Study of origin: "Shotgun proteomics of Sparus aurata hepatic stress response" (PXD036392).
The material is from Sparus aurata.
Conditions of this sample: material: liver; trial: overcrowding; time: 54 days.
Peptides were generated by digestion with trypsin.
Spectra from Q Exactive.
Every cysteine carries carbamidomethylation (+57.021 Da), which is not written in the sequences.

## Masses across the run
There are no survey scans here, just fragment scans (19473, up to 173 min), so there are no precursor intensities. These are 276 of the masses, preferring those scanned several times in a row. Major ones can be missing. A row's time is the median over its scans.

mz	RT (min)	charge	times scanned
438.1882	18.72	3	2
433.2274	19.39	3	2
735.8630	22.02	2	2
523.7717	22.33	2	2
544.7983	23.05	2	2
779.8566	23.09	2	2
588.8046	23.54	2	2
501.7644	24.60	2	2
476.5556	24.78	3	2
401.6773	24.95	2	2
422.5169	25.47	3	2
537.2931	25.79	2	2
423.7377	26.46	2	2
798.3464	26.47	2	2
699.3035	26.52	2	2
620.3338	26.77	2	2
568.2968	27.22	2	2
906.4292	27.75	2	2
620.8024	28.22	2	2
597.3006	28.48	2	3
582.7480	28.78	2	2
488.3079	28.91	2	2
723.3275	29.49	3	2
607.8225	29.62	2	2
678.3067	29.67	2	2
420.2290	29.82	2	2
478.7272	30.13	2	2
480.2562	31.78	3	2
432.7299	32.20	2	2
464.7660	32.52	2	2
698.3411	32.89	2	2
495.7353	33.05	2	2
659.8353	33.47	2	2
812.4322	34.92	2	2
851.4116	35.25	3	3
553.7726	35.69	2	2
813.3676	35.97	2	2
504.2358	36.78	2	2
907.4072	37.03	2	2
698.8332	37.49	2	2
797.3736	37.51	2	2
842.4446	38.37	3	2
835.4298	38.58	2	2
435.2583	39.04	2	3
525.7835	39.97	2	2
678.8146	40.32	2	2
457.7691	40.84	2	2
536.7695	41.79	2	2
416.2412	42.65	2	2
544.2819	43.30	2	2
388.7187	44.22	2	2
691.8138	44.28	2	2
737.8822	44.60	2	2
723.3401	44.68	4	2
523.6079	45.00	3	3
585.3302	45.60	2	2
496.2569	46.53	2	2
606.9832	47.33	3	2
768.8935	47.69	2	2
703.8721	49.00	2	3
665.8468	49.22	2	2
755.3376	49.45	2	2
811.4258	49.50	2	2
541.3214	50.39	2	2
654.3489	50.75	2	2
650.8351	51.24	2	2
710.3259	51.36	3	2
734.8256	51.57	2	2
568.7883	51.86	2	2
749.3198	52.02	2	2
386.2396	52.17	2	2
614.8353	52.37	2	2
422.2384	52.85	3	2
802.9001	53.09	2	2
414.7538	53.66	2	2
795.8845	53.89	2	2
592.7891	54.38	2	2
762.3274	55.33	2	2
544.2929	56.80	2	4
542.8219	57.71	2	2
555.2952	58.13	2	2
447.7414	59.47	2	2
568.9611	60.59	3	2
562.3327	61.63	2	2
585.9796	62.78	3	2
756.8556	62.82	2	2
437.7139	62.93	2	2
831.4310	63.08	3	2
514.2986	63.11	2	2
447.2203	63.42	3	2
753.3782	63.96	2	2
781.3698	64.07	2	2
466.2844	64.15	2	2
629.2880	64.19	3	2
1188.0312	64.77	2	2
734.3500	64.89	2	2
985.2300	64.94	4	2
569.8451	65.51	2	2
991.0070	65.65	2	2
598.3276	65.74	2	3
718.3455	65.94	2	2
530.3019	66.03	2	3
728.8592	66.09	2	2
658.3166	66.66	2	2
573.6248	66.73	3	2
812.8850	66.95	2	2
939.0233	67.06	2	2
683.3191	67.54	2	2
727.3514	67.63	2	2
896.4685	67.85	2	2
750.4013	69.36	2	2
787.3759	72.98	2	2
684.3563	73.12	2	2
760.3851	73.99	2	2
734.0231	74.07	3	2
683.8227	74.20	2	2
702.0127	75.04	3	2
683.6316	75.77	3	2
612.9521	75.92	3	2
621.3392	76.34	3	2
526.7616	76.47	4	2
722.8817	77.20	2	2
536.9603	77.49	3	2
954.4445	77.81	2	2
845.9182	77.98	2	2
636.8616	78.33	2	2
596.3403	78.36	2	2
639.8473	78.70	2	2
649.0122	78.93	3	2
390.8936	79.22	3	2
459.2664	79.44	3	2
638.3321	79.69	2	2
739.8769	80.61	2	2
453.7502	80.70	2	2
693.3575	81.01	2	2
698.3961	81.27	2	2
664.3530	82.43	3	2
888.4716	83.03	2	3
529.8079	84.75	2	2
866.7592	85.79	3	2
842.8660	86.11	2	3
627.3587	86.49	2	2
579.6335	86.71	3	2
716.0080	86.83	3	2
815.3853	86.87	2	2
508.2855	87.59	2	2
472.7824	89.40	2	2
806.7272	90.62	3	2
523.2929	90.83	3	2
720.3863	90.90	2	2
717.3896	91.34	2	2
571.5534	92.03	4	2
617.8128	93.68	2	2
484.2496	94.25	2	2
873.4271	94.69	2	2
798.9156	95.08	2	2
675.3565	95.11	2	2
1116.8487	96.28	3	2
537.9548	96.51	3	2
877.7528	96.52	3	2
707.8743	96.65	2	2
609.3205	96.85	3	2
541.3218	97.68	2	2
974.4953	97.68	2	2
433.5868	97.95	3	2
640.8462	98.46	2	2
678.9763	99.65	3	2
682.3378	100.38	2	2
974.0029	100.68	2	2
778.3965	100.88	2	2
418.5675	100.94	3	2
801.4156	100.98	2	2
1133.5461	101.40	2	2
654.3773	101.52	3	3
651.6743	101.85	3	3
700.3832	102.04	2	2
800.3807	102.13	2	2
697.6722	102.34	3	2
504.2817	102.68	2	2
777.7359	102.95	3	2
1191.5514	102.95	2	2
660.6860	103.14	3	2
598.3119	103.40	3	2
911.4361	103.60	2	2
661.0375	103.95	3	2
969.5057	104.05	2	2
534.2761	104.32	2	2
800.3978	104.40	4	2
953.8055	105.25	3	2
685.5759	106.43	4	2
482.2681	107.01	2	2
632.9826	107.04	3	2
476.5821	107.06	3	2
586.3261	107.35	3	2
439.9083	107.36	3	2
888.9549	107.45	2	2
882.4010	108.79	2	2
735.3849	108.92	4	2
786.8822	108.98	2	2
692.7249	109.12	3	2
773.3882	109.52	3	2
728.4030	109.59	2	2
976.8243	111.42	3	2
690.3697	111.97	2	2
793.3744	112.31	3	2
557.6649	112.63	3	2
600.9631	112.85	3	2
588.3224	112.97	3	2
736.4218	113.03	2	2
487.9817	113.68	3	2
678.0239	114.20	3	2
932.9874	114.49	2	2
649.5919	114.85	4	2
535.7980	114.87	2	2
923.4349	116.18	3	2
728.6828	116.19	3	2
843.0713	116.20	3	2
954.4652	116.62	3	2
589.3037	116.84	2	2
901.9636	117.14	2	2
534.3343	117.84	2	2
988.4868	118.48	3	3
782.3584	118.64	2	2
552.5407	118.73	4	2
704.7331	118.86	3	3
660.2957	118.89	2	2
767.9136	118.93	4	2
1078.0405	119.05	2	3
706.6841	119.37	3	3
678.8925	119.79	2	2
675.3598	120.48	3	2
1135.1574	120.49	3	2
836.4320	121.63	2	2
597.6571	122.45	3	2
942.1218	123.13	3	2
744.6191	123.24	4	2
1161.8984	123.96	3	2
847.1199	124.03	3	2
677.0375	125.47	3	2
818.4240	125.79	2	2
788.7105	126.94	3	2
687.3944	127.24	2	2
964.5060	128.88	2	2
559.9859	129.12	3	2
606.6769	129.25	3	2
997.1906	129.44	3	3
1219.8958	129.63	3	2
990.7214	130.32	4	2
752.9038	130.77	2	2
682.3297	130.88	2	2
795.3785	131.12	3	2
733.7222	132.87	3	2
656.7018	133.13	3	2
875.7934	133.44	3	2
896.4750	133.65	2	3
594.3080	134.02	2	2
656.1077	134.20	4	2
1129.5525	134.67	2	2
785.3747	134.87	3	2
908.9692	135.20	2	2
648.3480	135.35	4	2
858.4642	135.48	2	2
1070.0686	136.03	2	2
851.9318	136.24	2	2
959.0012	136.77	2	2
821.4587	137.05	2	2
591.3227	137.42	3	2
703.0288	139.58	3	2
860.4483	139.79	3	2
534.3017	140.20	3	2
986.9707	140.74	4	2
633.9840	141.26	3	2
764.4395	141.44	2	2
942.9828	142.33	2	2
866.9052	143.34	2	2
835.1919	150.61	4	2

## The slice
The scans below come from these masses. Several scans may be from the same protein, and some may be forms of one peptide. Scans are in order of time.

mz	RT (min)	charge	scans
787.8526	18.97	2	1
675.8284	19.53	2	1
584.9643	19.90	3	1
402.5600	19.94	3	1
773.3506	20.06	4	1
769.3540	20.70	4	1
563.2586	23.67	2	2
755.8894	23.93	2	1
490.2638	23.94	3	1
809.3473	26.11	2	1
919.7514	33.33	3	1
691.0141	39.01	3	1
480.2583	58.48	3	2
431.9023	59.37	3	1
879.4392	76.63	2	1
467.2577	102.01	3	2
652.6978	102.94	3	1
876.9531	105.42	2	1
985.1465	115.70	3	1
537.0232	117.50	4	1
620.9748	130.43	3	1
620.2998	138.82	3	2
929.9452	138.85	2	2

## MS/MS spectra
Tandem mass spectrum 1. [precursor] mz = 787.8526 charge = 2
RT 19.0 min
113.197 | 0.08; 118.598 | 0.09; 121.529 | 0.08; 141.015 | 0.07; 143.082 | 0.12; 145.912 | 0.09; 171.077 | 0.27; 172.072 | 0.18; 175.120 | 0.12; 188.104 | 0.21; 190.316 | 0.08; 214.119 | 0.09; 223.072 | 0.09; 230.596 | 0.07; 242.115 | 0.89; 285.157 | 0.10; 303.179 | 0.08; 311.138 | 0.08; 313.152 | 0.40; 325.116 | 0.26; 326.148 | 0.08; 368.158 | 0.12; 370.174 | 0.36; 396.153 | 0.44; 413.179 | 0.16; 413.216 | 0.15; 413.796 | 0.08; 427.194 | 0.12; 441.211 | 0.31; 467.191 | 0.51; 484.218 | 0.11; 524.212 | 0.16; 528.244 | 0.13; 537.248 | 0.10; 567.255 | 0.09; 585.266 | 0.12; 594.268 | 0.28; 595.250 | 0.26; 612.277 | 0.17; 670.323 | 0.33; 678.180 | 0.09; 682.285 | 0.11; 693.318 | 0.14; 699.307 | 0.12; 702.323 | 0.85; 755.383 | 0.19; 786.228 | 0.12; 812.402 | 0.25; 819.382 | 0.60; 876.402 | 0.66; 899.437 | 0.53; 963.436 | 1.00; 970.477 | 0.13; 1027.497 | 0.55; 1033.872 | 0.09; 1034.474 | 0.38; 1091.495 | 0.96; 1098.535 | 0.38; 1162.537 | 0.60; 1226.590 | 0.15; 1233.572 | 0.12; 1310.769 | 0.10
Fragment ions:
175.120,y1 +R
303.179,y3 +GA
537.248,y5 +SM[Oxidation]
594.268,y6 +G
819.382,y8 +PQ
876.402,y9 +G
963.436,y10 +S
1034.474,y11 +A
1091.495,y12 +G
1162.537,y13 +A
1233.572,y14 +A
702.323,y16 2+ +P[Oxidation]G
172.072,b2 +GN
413.179,b5 +P[Oxidation]GA
484.218,b6 +A
612.277,b8 +GA
699.307,b9 +S
755.383,y8-CH4SO
812.402,y9-CH4SO
899.437,y10-CH4SO
970.477,y11-CH4SO
1027.497,y12-CH4SO
1098.535,y13-CH4SO
1226.590,y15-CH4SO
670.323,y16-CH4SO 2+
693.318,y16-H2O 2+
325.116,b4-NH3
396.153,b5-NH3
467.191,b6-NH3
524.212,b7-NH3
595.250,b8-NH3
682.285,b9-NH3
143.082,AA internal
171.077,P[Oxidation]G internal
242.115,P[Oxidation]GA internal
313.152,P[Oxidation]GAA internal
370.174,SGPQ internal
441.211,P[Oxidation]GAAGA internal
Interpretation: GNP[Oxidation]GAAGASGPQGSM[Oxidation]GAR
ID confidence: moderate, 70%
Other possibilities: none of these, very low, 30%
From: Collagen, type I, alpha 2 (COL1A2, A0A671TPX8), if the peptide is right

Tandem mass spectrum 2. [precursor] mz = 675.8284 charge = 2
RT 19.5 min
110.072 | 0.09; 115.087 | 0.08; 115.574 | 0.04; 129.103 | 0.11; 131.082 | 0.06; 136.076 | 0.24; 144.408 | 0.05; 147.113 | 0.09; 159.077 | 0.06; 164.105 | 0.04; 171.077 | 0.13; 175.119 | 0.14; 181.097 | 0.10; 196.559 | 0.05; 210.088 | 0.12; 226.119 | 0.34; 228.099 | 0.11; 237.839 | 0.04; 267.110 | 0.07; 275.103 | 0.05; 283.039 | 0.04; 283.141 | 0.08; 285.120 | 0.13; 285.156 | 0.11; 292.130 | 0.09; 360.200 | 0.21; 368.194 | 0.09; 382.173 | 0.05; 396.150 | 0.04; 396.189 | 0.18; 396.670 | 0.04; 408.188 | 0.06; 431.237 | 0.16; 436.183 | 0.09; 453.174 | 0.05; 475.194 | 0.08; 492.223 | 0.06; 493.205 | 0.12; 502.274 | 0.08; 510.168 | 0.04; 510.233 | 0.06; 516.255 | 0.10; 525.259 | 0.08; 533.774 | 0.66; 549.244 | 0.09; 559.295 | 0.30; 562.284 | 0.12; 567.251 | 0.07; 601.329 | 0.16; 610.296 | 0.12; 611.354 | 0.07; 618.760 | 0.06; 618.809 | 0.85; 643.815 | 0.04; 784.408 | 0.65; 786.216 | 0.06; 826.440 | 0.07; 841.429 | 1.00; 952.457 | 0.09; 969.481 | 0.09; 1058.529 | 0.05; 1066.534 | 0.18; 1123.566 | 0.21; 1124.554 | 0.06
Fragment ions:
175.119,y1 +R
360.200,y3 +GQ
431.237,y4 +A
502.274,y5 +A
559.295,y6 +G
784.408,y8 +PQ
841.429,y9 +G
969.481,y10 +Q
1066.534,y11 +P
533.774,y11 2+
1123.566,y12 +G
562.284,y12 2+
618.809,y13 2+ +P[Oxidation]
228.099,b3 +GGP[Oxidation]
285.120,b4 +G
382.173,b5 +P
510.233,b6 +Q
567.251,b7 +G
952.457,y10-NH3
525.259,y11-NH3 2+
610.296,y13-NH3 2+
210.088,b3-H2O
267.110,b4-H2O
492.223,b6-H2O
493.205,b6-NH3
549.244,b7-H2O
171.077,GP[Oxidation] internal
226.119,PQ internal
283.141,GPQ internal
396.189,P[Oxidation]GPQ internal
Interpretation: GGP[Oxidation]GPQGPQGAAGQR
ID confidence: high, 90%
From: Collagen, type I, alpha 2 (COL1A2, A0A671TPX8)

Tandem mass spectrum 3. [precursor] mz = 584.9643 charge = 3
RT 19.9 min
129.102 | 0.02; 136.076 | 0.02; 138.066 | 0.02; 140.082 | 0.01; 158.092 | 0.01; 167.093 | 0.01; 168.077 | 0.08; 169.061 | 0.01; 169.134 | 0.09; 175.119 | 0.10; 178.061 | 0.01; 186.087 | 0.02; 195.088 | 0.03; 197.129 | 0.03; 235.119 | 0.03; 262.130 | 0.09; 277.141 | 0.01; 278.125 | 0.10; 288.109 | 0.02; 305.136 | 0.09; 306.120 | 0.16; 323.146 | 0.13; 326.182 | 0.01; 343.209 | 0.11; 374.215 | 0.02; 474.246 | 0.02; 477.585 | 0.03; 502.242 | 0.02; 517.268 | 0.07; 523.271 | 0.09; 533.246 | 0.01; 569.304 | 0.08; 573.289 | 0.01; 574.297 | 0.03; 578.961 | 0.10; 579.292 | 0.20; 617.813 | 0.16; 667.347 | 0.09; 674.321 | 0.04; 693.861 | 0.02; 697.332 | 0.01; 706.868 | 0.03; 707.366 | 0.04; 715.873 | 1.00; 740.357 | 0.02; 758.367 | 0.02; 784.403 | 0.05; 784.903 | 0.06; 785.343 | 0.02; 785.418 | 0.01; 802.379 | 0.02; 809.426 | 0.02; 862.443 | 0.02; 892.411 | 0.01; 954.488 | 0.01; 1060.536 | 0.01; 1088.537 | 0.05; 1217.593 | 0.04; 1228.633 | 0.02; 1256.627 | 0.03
Fragment ions:
175.119,y1 +R
343.209,y3 +PA
569.304,y5 +PE
574.297,y10 2+
617.813,y11 2+ +S
667.347,y12 2+ +V
715.873,y13 2+ +P
477.585,y13 3+
784.403,y14 2+ +H
523.271,y14 3+
186.087,b2 +QG
323.146,b3 +H
326.182,y3-NH3
809.426,y7-NH3
1217.593,y11-NH3
706.868,y13-H2O 2+
707.366,y13-NH3 2+
168.077,b2-H2O
169.061,b2-NH3
305.136,b3-H2O
306.120,b3-NH3
502.242,b5-NH3
697.332,b13-NH3 2+
158.092,a2
578.961,p-H2O 3+
579.292,p-NH3 3+
167.093,GH-CO internal
169.134,PV-CO internal
195.088,GH internal
197.129,PV internal
235.119,HP internal
136.076,imm. Y
784.903,y14 2+ iso1
Interpretation: QGHPVSGTYTRPEPAR
ID confidence: very high, 99%
From: Sulfurtransferase (LOC115576048, A0A671WIK7)
Probable second peptide in the scan: KTPEGSASPVQGQDGAAR, charge 3, m/z 585.96; its peaks: y4 374.215, y7 674.321, b8 758.367, y8 802.379, b10 954.488

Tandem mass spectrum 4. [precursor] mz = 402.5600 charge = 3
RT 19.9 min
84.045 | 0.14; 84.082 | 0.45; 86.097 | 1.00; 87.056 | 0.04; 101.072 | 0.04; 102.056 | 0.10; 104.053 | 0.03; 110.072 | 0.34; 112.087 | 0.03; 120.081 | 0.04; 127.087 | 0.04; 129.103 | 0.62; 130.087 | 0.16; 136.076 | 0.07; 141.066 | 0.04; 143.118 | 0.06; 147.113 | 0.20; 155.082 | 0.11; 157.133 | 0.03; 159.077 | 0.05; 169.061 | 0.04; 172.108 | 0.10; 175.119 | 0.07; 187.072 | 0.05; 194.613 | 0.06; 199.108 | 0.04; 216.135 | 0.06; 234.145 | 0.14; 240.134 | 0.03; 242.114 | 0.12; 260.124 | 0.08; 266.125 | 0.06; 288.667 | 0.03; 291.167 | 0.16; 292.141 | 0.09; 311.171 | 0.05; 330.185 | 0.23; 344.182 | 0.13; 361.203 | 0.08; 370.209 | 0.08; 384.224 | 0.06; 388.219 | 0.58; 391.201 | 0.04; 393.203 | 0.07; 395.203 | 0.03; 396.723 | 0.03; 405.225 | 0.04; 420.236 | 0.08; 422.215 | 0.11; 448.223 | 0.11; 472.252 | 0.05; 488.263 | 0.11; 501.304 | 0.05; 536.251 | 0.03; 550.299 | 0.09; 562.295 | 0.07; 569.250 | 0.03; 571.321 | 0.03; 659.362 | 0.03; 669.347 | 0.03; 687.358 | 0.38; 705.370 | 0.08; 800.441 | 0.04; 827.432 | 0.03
Fragment ions:
147.113,y1 +K
234.145,y2 +S
291.167,y3 +G
388.219,y4 +P
194.613,y4 2+
501.304,y5 +I
396.723,y8 2+ +PGH
187.072,b2 +EG
705.370,b7
129.103,y1-H2O
130.087,y1-NH3
216.135,y2-H2O
370.209,y4-H2O
311.171,y6-NH3 2+
169.061,b2-H2O
199.108,b4-NH3 2+
550.299,b6-H2O
687.358,b7-H2O
344.182,b7-H2O 2+
800.441,b8-H2O
102.056,a1
159.077,a2
127.087,PG-CO internal
155.082,PG internal
242.114,PGS internal
292.141,PGH internal
405.225,PGHI internal
420.236,KPGH internal
84.045,imm. E-H2O
84.082,imm. K-NH3
86.097,imm. L/I
110.072,imm. H
Interpretation: EGVKPGHIPGSK
ID confidence: very high, 99%
From: Sulfurtransferase (LOC115576048, A0A671WIK7)

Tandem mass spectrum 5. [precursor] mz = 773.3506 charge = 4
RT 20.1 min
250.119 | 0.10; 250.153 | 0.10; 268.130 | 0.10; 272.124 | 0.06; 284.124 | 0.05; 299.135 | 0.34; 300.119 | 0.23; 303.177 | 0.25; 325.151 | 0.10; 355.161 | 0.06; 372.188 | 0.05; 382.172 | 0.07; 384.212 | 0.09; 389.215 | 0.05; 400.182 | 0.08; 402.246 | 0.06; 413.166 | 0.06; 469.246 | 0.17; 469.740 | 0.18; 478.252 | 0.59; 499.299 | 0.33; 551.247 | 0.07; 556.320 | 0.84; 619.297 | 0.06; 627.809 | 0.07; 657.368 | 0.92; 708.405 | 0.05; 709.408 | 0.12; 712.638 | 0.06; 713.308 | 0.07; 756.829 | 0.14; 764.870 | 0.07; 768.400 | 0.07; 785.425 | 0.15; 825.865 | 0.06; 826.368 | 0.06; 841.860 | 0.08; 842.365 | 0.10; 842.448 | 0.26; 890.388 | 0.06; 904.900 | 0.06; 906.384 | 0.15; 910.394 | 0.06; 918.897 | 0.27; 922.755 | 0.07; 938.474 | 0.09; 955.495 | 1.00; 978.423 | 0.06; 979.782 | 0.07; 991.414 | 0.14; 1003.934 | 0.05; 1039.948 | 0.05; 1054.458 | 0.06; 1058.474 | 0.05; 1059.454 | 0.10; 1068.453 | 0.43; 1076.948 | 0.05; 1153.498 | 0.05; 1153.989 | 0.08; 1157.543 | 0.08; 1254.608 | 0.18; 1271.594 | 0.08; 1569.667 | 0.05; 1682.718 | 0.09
Fragment ions:
303.177,y3 +GAR
402.246,y4 +V
499.299,y5 +P
250.153,y5 2+
556.320,y6 +G
657.368,y7 +T
785.425,y8 +Q
842.448,y9 +G
955.495,y10 +P[Oxidation]
478.252,y10 2+
1254.608,y13 +P[Oxidation]GE
627.809,y13 2+
922.755,y29 3+
268.130,b3 +GPP[Oxidation]
325.151,b4 +G
551.247,b6 +P[Oxidation]P[Oxidation]
825.865,b18 2+
918.897,b20 2+ +GE
1003.934,b22 2+ +P[Oxidation]G
1068.453,b23 2+ +E
712.638,b23 3+
1153.498,b25 2+ +P[Oxidation]G
768.400,y8-NH3
384.212,y8-H2O 2+
938.474,y10-NH3
469.246,y10-H2O 2+
469.740,y10-NH3 2+
619.297,y13-NH3 2+
250.119,b3-H2O
713.308,b16-NH3 2+
910.394,b20-NH3 2+
1059.454,b23-H2O 2+
284.124,P[Oxidation]GP[Oxidation] internal
299.135,P[Oxidation]GQ internal
300.119,GEP[Oxidation] internal
355.161,P[Oxidation]PGS internal
400.182,P[Oxidation]GQT internal
413.166,P[Oxidation]GEP[Oxidation] internal
826.368,b18 2+ iso1
Interpretation: GPP[Oxidation]GP[Oxidation]P[Oxidation]GP[Oxidation]PGSQGHTGHAGEP[Oxidation]GEP[Oxidation]GQTGPVGAR
ID confidence: very low, 15%
Other possibilities: GP[Oxidation]PGP[Oxidation]P[Oxidation]GPP[Oxidation]GSQGHTGHAGEP[Oxidation]GEP[Oxidation]GQTGPVGAR, very low, 15%; GP[Oxidation]PGPP[Oxidation]GP[Oxidation]P[Oxidation]GSQGHTGHAGEP[Oxidation]GEP[Oxidation]GQTGPVGAR, very low, 5%; none of these, moderate, 65%
From: Collagen, type I, alpha 2 (COL1A2, A0A671TPX8), if the peptide is right

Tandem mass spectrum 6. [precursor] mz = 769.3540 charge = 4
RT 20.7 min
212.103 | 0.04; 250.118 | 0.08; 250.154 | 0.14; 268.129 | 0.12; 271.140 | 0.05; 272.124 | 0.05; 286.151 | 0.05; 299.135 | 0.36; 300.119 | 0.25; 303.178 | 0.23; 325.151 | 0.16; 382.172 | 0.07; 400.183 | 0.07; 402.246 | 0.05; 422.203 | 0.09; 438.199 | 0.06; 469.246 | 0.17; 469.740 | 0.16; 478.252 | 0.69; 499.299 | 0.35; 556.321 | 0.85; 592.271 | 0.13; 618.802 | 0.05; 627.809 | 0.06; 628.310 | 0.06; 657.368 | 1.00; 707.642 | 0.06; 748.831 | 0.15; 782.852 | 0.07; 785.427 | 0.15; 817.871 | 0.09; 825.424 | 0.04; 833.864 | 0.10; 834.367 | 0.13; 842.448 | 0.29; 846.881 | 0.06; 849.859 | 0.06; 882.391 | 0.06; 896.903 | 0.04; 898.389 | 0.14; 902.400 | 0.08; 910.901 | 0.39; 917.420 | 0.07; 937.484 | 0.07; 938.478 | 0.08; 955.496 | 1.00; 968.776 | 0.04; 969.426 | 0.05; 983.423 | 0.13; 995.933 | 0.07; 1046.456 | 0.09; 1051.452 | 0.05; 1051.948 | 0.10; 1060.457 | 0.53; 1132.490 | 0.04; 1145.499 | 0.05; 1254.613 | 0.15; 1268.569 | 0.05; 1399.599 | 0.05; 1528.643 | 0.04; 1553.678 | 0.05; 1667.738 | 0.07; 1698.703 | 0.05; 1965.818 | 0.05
Fragment ions:
303.178,y3 +GAR
402.246,y4 +V
499.299,y5 +P
250.154,y5 2+
556.321,y6 +G
657.368,y7 +T
785.427,y8 +Q
842.448,y9 +G
955.496,y10 +P[Oxidation]
478.252,y10 2+
1254.613,y13 +P[Oxidation]GE
627.809,y13 2+
917.420,y29 3+
268.129,b3 +GPP[Oxidation]
325.151,b4 +G
422.203,b5 +P
592.271,b7 +P[Oxidation]G
1268.569,b14
817.871,b18 2+
910.901,b20 2+ +GE
995.933,b22 2+ +P[Oxidation]G
1060.457,b23 2+ +E
1145.499,b25 2+ +P[Oxidation]G
286.151,y3-NH3
825.424,y9-NH3
937.484,y10-H2O
938.478,y10-NH3
469.246,y10-H2O 2+
469.740,y10-NH3 2+
618.802,y13-H2O 2+
250.118,b3-H2O
1051.452,b23-H2O 2+
1051.948,b23-NH3 2+
299.135,P[Oxidation]GQ internal
300.119,GEP[Oxidation] internal
400.183,P[Oxidation]GQT internal
438.199,P[Oxidation]GPP[Oxidation]G internal
628.310,y13 2+ iso1
Interpretation: GPP[Oxidation]GPP[Oxidation]GPP[Oxidation]GSQGHTGHAGEP[Oxidation]GEP[Oxidation]GQTGPVGAR
ID confidence: moderate, 70%
Other possibilities: none of these, very low, 30%
From: Collagen, type I, alpha 2 (COL1A2, A0A671TPX8), if the peptide is right

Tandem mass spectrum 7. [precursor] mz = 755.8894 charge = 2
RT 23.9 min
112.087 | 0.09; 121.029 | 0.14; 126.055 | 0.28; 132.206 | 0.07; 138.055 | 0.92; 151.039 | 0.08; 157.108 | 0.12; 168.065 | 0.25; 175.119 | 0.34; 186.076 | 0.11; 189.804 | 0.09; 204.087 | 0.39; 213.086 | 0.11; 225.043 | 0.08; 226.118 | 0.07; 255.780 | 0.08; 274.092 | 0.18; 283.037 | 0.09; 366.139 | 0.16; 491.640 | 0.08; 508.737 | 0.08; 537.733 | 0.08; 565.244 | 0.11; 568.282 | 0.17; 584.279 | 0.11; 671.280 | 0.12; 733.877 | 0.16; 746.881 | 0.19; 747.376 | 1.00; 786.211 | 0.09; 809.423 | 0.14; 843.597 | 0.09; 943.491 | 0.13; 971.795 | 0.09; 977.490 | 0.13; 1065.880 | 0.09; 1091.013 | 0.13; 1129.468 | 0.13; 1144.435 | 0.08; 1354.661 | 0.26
Fragment ions:
175.119,y1 +R
943.491,y10
1354.661,y15
568.282,b6
809.423,b9 +LGA
157.108,y1-H2O
584.279,y6-NH3
746.881,p-H2O 2+
747.376,p-NH3 2+
226.118,GPA internal
112.087,imm. R-NH3
Interpretation: RGPAGELGATGPTGNR
ID confidence: high, 90%
From: Collagen, type I, alpha 2 (COL1A2, A0A671TPX8)

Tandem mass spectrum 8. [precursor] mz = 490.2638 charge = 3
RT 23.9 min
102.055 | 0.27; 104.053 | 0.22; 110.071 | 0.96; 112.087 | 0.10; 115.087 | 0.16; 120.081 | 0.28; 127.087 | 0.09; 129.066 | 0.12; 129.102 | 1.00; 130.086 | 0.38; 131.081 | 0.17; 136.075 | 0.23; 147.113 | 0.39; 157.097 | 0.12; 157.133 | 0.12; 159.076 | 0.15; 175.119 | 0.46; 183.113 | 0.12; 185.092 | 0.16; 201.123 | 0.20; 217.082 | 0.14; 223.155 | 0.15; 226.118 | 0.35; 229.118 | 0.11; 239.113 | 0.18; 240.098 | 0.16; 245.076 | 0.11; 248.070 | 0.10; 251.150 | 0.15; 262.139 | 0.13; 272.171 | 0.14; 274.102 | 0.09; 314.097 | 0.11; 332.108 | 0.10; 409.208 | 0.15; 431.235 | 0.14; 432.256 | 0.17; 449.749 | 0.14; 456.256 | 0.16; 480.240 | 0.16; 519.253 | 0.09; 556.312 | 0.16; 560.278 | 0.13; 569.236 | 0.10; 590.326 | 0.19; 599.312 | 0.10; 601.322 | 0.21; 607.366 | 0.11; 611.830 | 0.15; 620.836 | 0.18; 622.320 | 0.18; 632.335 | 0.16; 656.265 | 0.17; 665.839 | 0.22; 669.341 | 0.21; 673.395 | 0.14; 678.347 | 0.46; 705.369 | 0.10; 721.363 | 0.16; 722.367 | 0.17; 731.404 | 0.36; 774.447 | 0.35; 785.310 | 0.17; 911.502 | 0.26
Fragment ions:
147.113,y1 +K
432.256,y3 +RE
673.395,y5 +QL
774.447,y6 +T
911.502,y7 +H
456.256,y7 2+
556.312,y9 2+ +SI
620.836,y10 2+ +E
678.347,y11 2+ +D
229.118,b2 +ID
129.102,y1-H2O
130.086,y1-NH3
611.830,y10-H2O 2+
669.341,y11-H2O 2+
201.123,a2
314.097,DES-H2O internal
332.108,DES internal
102.055,imm. E
110.071,imm. H
112.087,imm. R-NH3
Interpretation: IDESIHTQLREK
ID confidence: very high, 99%
From: Eukaryotic translation initiation factor 3 subunit L (EIF3L, A0A671XI04)

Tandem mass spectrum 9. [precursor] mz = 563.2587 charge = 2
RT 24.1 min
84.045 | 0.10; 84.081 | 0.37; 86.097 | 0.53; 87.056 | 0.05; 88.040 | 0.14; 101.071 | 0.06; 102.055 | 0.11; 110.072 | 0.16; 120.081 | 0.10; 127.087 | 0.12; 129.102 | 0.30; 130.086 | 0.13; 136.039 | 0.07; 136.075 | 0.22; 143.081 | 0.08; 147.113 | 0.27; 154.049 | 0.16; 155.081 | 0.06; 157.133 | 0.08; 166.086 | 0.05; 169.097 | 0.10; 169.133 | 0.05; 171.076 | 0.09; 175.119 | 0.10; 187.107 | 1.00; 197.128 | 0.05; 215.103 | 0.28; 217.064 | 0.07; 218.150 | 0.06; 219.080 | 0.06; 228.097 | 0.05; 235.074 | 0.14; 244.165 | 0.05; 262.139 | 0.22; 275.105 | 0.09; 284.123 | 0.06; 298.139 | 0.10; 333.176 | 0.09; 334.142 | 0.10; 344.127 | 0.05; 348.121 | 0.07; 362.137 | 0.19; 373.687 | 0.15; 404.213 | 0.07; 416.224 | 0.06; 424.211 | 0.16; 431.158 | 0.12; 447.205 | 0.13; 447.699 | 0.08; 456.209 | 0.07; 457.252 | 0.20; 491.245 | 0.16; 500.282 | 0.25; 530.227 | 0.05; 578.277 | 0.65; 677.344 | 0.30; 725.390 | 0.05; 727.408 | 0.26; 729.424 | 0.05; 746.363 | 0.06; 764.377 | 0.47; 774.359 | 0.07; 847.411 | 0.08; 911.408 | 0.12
Fragment ions:
147.113,y1 +K
262.139,y2 +D
333.176,y3 +A
404.213,y4 +A
491.245,y5 +S
578.277,y6 +S
677.344,y7 +V
764.377,y8 +S
911.408,y9 +M[Oxidation]
456.209,y9 2+
215.103,b2 +DV
362.137,b3 +M[Oxidation]
129.102,y1-H2O
130.086,y1-NH3
746.363,y8-H2O
373.687,y8-H2O 2+
847.411,y9-CH4SO
424.211,y9-CH4SO 2+
447.205,y9-H2O 2+
447.699,y9-NH3 2+
298.139,b3-CH4SO
344.127,b3-H2O
431.158,b4-H2O
530.227,b5-H2O
88.040,a1
187.107,a2
334.142,a3
143.081,AA internal
217.064,M[Oxidation]S-H2O internal
235.074,M[Oxidation]S internal
84.081,imm. K-NH3
Interpretation: DVM[Oxidation]SVSSAADK
ID confidence: very high, 99%
From: Peroxiredoxin-6 (prdx6, A0A671V7L5)

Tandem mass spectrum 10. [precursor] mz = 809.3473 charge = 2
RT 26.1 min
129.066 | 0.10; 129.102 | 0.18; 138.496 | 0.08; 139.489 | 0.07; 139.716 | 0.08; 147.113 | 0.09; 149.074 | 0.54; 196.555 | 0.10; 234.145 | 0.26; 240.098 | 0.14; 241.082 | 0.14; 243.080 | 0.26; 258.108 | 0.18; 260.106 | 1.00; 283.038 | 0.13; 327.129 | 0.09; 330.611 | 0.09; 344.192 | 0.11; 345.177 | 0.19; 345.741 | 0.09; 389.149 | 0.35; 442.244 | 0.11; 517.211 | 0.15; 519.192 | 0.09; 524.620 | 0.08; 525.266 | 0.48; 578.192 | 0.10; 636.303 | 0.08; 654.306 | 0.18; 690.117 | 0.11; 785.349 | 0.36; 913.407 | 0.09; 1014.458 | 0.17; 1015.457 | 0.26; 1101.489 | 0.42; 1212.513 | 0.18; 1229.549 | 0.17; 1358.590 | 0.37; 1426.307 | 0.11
Fragment ions:
147.113,y1 +K
234.145,y2 +S
525.266,y4 +YQ
654.306,y5 +E
785.349,y6 +M
913.407,y7 +Q
1014.458,y8 +T
1101.489,y9 +S
1229.549,y10 +Q
1358.590,y11 +E
260.106,b2 +MQ
389.149,b3 +E
517.211,b4 +Q
129.102,y1-H2O
344.192,y3-H2O
345.177,y3-NH3
636.303,y5-H2O
1212.513,y10-NH3
243.080,b2-NH3
240.098,QE-H2O internal
258.108,QE internal
Interpretation: MQEQSTQMEYQSK
ID confidence: very high, 99%
From: ATPase family AAA domain containing 3A (ATAD3A, A0A671TGE2)

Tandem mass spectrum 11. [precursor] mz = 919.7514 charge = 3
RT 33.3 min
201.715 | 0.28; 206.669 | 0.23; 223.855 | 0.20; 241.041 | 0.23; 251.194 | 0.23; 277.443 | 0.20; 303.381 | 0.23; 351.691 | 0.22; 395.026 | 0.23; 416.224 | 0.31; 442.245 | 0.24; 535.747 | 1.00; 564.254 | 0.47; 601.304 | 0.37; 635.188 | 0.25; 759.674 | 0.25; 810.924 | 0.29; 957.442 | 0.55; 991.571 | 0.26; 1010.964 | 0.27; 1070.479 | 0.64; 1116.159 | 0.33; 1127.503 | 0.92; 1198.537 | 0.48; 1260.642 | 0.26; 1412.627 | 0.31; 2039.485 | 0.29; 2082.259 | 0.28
Fragment ions:
416.224,y4
601.304,y6 +GQ
957.442,y10
1070.479,y11 +P[Oxidation]
535.747,y11 2+
1127.503,y12 +G
564.254,y12 2+
1198.537,y13 +A
1412.627,b16
Interpretation: GTP[Oxidation]GERGEVGPAGSSGFAGP[Oxidation]P[Oxidation]GADGQP[Oxidation]GAR
ID confidence: very low, 30%
Other possibilities: none of these, moderate, 70%
From: Collagen, type I, alpha 2 (COL1A2, A0A671TPX8), if the peptide is right

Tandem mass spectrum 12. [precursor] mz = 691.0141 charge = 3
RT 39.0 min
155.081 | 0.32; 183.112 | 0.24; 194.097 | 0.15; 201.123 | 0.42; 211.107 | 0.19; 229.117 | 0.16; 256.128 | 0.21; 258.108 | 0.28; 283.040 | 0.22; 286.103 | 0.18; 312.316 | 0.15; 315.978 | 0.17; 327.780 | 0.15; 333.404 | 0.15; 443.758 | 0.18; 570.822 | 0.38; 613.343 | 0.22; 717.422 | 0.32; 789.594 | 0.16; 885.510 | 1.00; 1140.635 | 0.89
Fragment ions:
717.422,y6
885.510,y8 +PA
1140.635,y11 +PGT
570.822,y11 2+
229.117,b2 +EV
211.107,b2-H2O
201.123,a2
155.081,PG internal
256.128,SAP internal
258.108,EQ internal
Interpretation: EVEQATDSAPGTPATEALRK
ID confidence: low, 60%
Other possibilities: none of these, low, 40%
From: Malonyl-CoA decarboxylase, mitochondrial (MLYCD, A0A671UW74), if the peptide is right

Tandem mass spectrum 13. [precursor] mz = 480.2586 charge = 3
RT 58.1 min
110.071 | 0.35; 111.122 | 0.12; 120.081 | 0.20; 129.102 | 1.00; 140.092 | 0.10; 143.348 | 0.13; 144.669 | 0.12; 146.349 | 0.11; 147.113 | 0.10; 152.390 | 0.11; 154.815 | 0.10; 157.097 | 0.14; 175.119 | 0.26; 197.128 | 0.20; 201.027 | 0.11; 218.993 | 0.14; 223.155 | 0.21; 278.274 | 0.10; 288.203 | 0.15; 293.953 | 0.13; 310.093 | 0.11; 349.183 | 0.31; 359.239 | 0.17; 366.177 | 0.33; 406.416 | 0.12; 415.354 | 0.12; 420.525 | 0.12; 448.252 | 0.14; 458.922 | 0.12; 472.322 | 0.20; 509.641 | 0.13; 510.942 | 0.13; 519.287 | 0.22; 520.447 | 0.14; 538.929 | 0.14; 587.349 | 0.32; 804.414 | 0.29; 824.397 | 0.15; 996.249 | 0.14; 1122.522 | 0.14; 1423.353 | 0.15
Fragment ions:
175.119,y1 +R
349.183,y3 +SS
448.252,y4 +V
519.287,y5 +A
804.414,y8 +VAD
157.097,b2 +GV
129.102,a2
366.177,EVH internal
110.071,imm. H
Interpretation: GVEVHIVADAVSSR
ID confidence: high, 90%
From: Isochorismatase domain containing 2 (ISOC2, A0A671W7Y1)

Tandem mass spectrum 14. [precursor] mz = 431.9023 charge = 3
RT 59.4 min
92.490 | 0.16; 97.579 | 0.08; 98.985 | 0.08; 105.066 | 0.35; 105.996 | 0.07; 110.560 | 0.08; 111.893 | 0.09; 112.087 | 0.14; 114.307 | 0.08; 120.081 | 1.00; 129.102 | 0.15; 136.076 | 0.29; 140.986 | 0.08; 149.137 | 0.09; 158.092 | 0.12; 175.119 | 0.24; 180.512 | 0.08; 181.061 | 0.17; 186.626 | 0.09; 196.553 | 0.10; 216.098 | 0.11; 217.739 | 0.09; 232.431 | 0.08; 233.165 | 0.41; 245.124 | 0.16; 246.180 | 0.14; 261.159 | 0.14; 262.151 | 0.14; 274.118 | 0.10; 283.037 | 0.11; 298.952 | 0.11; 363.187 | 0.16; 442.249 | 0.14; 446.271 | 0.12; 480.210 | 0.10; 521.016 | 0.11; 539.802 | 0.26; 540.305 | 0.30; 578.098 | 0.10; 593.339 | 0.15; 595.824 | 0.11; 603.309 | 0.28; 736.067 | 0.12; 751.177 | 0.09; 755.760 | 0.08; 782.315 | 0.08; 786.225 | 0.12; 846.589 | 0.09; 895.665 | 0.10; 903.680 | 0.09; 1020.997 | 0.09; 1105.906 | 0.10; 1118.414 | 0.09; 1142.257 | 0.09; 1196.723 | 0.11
Fragment ions:
175.119,y1 +R
262.151,y2 +S
446.271,y4 +AL
593.339,y5 +F
539.802,y9 2+
216.098,b2 +SQ
158.092,y1-NH3
245.124,y2-NH3
112.087,imm. R-NH3
120.081,imm. F
540.305,y9 2+ iso1
Interpretation: SQTDRLFALSR
ID confidence: very high, 99%
From: Isochorismatase domain containing 2 (ISOC2, A0A671W7Y1)

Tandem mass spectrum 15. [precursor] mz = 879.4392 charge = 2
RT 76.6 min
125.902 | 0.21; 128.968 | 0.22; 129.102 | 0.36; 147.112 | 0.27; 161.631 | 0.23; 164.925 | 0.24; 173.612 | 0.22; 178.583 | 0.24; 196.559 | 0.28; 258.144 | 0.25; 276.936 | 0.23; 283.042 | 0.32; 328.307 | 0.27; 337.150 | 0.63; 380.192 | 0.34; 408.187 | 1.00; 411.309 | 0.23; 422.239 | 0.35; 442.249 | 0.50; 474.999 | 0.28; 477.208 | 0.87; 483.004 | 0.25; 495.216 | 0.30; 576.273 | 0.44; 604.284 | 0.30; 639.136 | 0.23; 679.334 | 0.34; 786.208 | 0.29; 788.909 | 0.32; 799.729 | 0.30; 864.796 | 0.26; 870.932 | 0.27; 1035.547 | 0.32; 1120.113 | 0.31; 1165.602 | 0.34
Fragment ions:
147.112,y1 +K
422.239,y3 +FQ
679.334,y6 +DAA
1035.547,y9 +LKD
337.150,b4
408.187,b5 +A
495.216,b6 +S
129.102,y1-H2O
258.144,y2-NH3
477.208,b6-H2O
576.273,b7-H2O
380.192,a5
Interpretation: [Gln->pyro-Glu]-QAGPASVELKDDAAFQK
ID confidence: high, 90%
From: Protein disulfide-isomerase (PDIA3, A0A671XUZ4)

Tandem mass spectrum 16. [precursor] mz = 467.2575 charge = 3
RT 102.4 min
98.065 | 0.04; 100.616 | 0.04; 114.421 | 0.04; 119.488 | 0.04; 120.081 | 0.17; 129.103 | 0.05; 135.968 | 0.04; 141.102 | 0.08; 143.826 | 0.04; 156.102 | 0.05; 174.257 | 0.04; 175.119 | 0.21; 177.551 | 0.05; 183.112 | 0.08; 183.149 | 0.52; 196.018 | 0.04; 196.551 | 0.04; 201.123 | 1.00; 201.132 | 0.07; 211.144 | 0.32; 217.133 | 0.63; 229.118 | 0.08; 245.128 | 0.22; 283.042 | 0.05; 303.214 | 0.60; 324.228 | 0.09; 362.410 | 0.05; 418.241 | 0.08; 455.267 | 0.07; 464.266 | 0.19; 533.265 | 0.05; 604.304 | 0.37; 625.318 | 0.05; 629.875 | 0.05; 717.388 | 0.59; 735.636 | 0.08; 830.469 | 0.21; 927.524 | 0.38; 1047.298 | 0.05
Fragment ions:
175.119,y1 +R
303.214,y2 +K
418.241,y3 +D
533.265,y4 +D
604.304,y5 +A
717.388,y6 +I
830.469,y7 +I
927.524,y8 +P
464.266,y8 2+
229.118,b2 +DL
201.123,a2
183.149,LP-CO internal
211.144,LP internal
217.133,PF-CO internal
245.128,PF internal
324.228,PII internal
455.267,LPFP internal
625.318,PIIADD internal
120.081,imm. F
Interpretation: DLPFPIIADDKR
ID confidence: very high, 99%
From: Peroxiredoxin-6 (prdx6, A0A671V7L5)

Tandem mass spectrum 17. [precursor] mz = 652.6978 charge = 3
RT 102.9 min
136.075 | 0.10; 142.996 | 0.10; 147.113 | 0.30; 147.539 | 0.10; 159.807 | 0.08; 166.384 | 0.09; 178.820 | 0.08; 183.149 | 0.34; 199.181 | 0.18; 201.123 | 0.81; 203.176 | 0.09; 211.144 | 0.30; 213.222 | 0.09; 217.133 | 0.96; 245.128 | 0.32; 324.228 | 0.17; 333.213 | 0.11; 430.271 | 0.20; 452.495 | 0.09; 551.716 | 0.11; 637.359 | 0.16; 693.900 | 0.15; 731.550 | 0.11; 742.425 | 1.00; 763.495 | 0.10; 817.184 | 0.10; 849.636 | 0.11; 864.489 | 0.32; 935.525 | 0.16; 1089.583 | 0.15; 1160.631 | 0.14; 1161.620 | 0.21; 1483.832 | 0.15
Relative to scan 16, the neutral mass is about 556.32 Da heavier. Shifted by that mass, divided by the ion's charge: that scan's y4 to 1089.583 (y9 here), y5 to 1160.631 (y10 here), y8 to 1483.832 (y13 here), y8 2+ to 742.425 (y13 2+ here).
Fragment ions:
147.113,y1 +K
333.213,y3 +SV
430.271,y7 2+
1089.583,y9 +DD
1160.631,y10 +A
637.359,y11 2+ +I
693.900,y12 2+ +I
1483.832,y13 +P
742.425,y13 2+
864.489,y15 2+ +PF
201.123,a2
183.149,LP-CO internal
211.144,LP internal
217.133,PF-CO internal
245.128,PF internal
324.228,PII internal
Interpretation: DLPFPIIADDKRELSVK
ID confidence: very high, 99%
From: Peroxiredoxin-6 (prdx6, A0A671V7L5)

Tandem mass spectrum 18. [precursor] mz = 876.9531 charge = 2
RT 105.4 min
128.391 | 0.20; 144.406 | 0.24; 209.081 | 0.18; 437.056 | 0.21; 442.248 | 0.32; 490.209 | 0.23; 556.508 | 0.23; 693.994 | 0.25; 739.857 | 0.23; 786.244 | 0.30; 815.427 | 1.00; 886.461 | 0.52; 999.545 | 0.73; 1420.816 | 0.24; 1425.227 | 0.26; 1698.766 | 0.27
Fragment ions:
815.427,y8
886.461,y9 +A
999.545,y10 +L
490.209,b4-H2O
Interpretation: FMQTFVLAPEGTVANK
ID confidence: low, 60%
Other possibilities: none of these, low, 40%
From: GTPase activating protein (SH3 domain) binding protein 1 (G3BP1, A0A671US19), if the peptide is right

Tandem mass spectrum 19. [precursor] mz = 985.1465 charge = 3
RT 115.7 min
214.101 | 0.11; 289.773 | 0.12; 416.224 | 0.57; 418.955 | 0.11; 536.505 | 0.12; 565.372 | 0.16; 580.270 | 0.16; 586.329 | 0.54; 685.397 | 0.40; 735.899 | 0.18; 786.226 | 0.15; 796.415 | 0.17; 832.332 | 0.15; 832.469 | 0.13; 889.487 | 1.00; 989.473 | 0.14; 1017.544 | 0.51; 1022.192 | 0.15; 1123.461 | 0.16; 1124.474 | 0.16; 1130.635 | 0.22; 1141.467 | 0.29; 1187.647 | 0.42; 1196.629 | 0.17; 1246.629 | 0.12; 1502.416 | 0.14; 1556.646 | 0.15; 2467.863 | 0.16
Fragment ions:
416.224,y4
586.329,y6 +GL
685.397,y7 +V
832.469,y8 +F
889.487,y9 +G
1017.544,y10 +Q
1130.635,y11 +L
1187.647,y12 +G
1196.629,y26 2+
1141.467,b14
1556.646,b19
1123.461,b14-H2O
1124.474,b14-H2O iso1
Interpretation: GSSGESGPP[Oxidation]GPSGAP[Oxidation]GTSGPLGLQGFVGLP[Oxidation]GAR
ID confidence: very low, 30%
Other possibilities: none of these, moderate, 70%
From: Collagen, type I, alpha 2 (COL1A2, A0A671TPX8), if the peptide is right

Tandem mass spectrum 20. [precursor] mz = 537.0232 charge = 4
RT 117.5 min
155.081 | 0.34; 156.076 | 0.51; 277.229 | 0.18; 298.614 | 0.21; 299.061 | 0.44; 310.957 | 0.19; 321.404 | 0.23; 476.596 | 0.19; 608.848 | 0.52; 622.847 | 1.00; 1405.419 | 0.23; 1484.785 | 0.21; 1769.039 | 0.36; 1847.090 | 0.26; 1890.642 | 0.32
Fragment ions:
156.076,y1 +H
622.847,b10 2+
Interpretation: QRVELFARPFPMPGFTDH
ID confidence: low, 60%
Other possibilities: none of these, low, 40%
From: Serine hydroxymethyltransferase (SHMT2, A0A671VP96), if the peptide is right

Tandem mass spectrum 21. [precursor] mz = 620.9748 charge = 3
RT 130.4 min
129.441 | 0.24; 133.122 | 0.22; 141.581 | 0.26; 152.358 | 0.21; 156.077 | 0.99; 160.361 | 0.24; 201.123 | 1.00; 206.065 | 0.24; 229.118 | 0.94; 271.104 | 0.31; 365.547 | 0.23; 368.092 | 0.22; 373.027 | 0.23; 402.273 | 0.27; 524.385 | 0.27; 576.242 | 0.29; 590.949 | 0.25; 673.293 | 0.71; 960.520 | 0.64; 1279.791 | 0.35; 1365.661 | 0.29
Fragment ions:
156.077,y1 +H
271.104,y2 +D
576.242,y5 +GFT
673.293,y6 +P
229.118,b2 +VE
960.520,b8
201.123,a2
Interpretation: VELFARPFPMPGFTDH
ID confidence: high, 90%
From: Serine hydroxymethyltransferase (SHMT2, A0A671VP96)

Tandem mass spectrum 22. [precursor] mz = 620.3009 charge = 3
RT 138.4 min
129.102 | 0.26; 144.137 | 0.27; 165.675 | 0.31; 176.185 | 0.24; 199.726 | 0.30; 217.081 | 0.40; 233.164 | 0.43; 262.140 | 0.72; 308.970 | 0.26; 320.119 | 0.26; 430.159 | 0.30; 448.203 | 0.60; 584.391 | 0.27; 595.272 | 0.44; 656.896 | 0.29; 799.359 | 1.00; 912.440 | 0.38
Fragment ions:
262.140,y2 +DK
448.203,y4 +AD
595.272,y5 +F
799.359,y7 +GF
912.440,y8 +I
129.102,y1-H2O
233.164,a2
430.159,ADQD internal
Interpretation: FIADQDASVIGFFADDK
ID confidence: high, 90%
From: Protein disulfide-isomerase (PDIA3, A0A671XUZ4)

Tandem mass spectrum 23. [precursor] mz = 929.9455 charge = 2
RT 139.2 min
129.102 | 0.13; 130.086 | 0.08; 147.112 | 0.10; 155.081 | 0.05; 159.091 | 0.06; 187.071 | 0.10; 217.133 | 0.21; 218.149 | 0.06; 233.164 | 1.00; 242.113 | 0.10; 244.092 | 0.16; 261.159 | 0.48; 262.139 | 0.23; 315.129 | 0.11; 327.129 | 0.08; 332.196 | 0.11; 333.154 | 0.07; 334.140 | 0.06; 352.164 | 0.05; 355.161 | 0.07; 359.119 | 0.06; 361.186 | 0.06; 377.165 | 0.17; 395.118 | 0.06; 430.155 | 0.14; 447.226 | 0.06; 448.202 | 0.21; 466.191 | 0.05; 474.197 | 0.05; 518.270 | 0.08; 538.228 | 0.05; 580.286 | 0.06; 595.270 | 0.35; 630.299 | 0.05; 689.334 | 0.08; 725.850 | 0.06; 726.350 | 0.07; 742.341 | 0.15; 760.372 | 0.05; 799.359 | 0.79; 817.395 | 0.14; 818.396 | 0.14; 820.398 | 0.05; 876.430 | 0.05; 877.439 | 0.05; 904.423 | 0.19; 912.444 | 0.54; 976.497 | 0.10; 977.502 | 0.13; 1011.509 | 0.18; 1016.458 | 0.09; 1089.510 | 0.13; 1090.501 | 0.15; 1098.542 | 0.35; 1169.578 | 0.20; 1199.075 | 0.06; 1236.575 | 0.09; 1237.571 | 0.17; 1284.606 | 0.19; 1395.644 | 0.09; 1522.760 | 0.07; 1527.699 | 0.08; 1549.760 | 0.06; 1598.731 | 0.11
Same neutral mass as scan 22, in a different charge state. Recurring here: that scan's y2, y4, y5, y7 and y8.
Fragment ions:
147.112,y1 +K
262.139,y2 +D
377.165,y3 +D
448.202,y4 +A
595.270,y5 +F
742.341,y6 +F
799.359,y7 +G
912.444,y8 +I
1011.509,y9 +V
1098.542,y10 +S
1169.578,y11 +A
1284.606,y12 +D
1527.699,y14 +DQ
1598.731,y15 +A
261.159,b2 +FI
332.196,b3 +A
447.226,b4 +D
129.102,y1-H2O
130.086,y1-NH3
1395.644,y13-NH3
233.164,a2
187.071,AD internal
244.092,DQ internal
315.129,ADQ internal
334.140,FAD internal
352.164,GFF internal
359.119,DQD internal
430.155,ADQD internal
Interpretation: FIADQDASVIGFFADDK
ID confidence: very high, 99%
From: Protein disulfide-isomerase (PDIA3, A0A671XUZ4)

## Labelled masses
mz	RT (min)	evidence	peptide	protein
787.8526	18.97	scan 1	GNP[Oxidation]GAAGASGPQGSM[Oxidation]GAR (uncertain)	COL1A2, if the peptide is right
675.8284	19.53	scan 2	GGP[Oxidation]GPQGPQGAAGQR	COL1A2
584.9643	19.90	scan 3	QGHPVSGTYTRPEPAR	Sulfurtransferase (A0A671WIK7)
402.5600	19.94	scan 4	EGVKPGHIPGSK	Sulfurtransferase (A0A671WIK7)
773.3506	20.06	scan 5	GPP[Oxidation]GP[Oxidation]P[Oxidation]GP[Oxidation]PGSQGHTGHAGEP[Oxidation]GEP[Oxidation]GQTGPVGAR (only a guess)	COL1A2, if the peptide is right
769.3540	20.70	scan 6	GPP[Oxidation]GPP[Oxidation]GPP[Oxidation]GSQGHTGHAGEP[Oxidation]GEP[Oxidation]GQTGPVGAR (uncertain)	COL1A2, if the peptide is right
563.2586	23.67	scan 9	DVM[Oxidation]SVSSAADK	prdx6
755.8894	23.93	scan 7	RGPAGELGATGPTGNR	COL1A2
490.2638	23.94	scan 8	IDESIHTQLREK	EIF3L
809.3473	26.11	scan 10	MQEQSTQMEYQSK	ATAD3A
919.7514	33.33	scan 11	GTP[Oxidation]GERGEVGPAGSSGFAGP[Oxidation]P[Oxidation]GADGQP[Oxidation]GAR (only a guess)	COL1A2, if the peptide is right
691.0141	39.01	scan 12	EVEQATDSAPGTPATEALRK (uncertain)	MLYCD, if the peptide is right
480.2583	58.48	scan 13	GVEVHIVADAVSSR	ISOC2
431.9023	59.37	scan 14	SQTDRLFALSR	ISOC2
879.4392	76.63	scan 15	[Gln->pyro-Glu]-QAGPASVELKDDAAFQK	PDIA3
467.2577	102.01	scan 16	DLPFPIIADDKR	prdx6
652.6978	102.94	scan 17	DLPFPIIADDKRELSVK	prdx6
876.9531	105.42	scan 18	FMQTFVLAPEGTVANK (uncertain)	G3BP1, if the peptide is right
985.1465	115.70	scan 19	GSSGESGPP[Oxidation]GPSGAP[Oxidation]GTSGPLGLQGFVGLP[Oxidation]GAR (only a guess)	COL1A2, if the peptide is right
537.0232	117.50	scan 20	QRVELFARPFPMPGFTDH (uncertain)	SHMT2, if the peptide is right
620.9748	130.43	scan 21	VELFARPFPMPGFTDH	SHMT2
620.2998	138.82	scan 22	FIADQDASVIGFFADDK	PDIA3
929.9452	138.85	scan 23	FIADQDASVIGFFADDK	PDIA3

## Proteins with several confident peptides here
- Scans 2 and 7: 2 peptides of Collagen, type I, alpha 2 (COL1A2, A0A671TPX8). These scans cover residues 319-333 and 372-387 of its 1352 residues. Scans 1, 5, 6, 11 and 19 may belong here too.
- Scans 3 and 4: 2 peptides of Sulfurtransferase (LOC115576048, A0A671WIK7). These scans cover residues 140-155 and 201-212 of its 299 residues.
- Scans 9, 16 and 17: 3 peptides of Peroxiredoxin-6 (prdx6, A0A671V7L5). These scans cover residues 84-111 of its 229 residues.
- Scans 13 and 14: 2 peptides of Isochorismatase domain containing 2 (ISOC2, A0A671W7Y1). These scans cover residues 123-147 of its 197 residues.
- Scans 15, 22 and 23: 2 peptides of Protein disulfide-isomerase (PDIA3, A0A671XUZ4). These scans cover residues 124-157 of its 504 residues.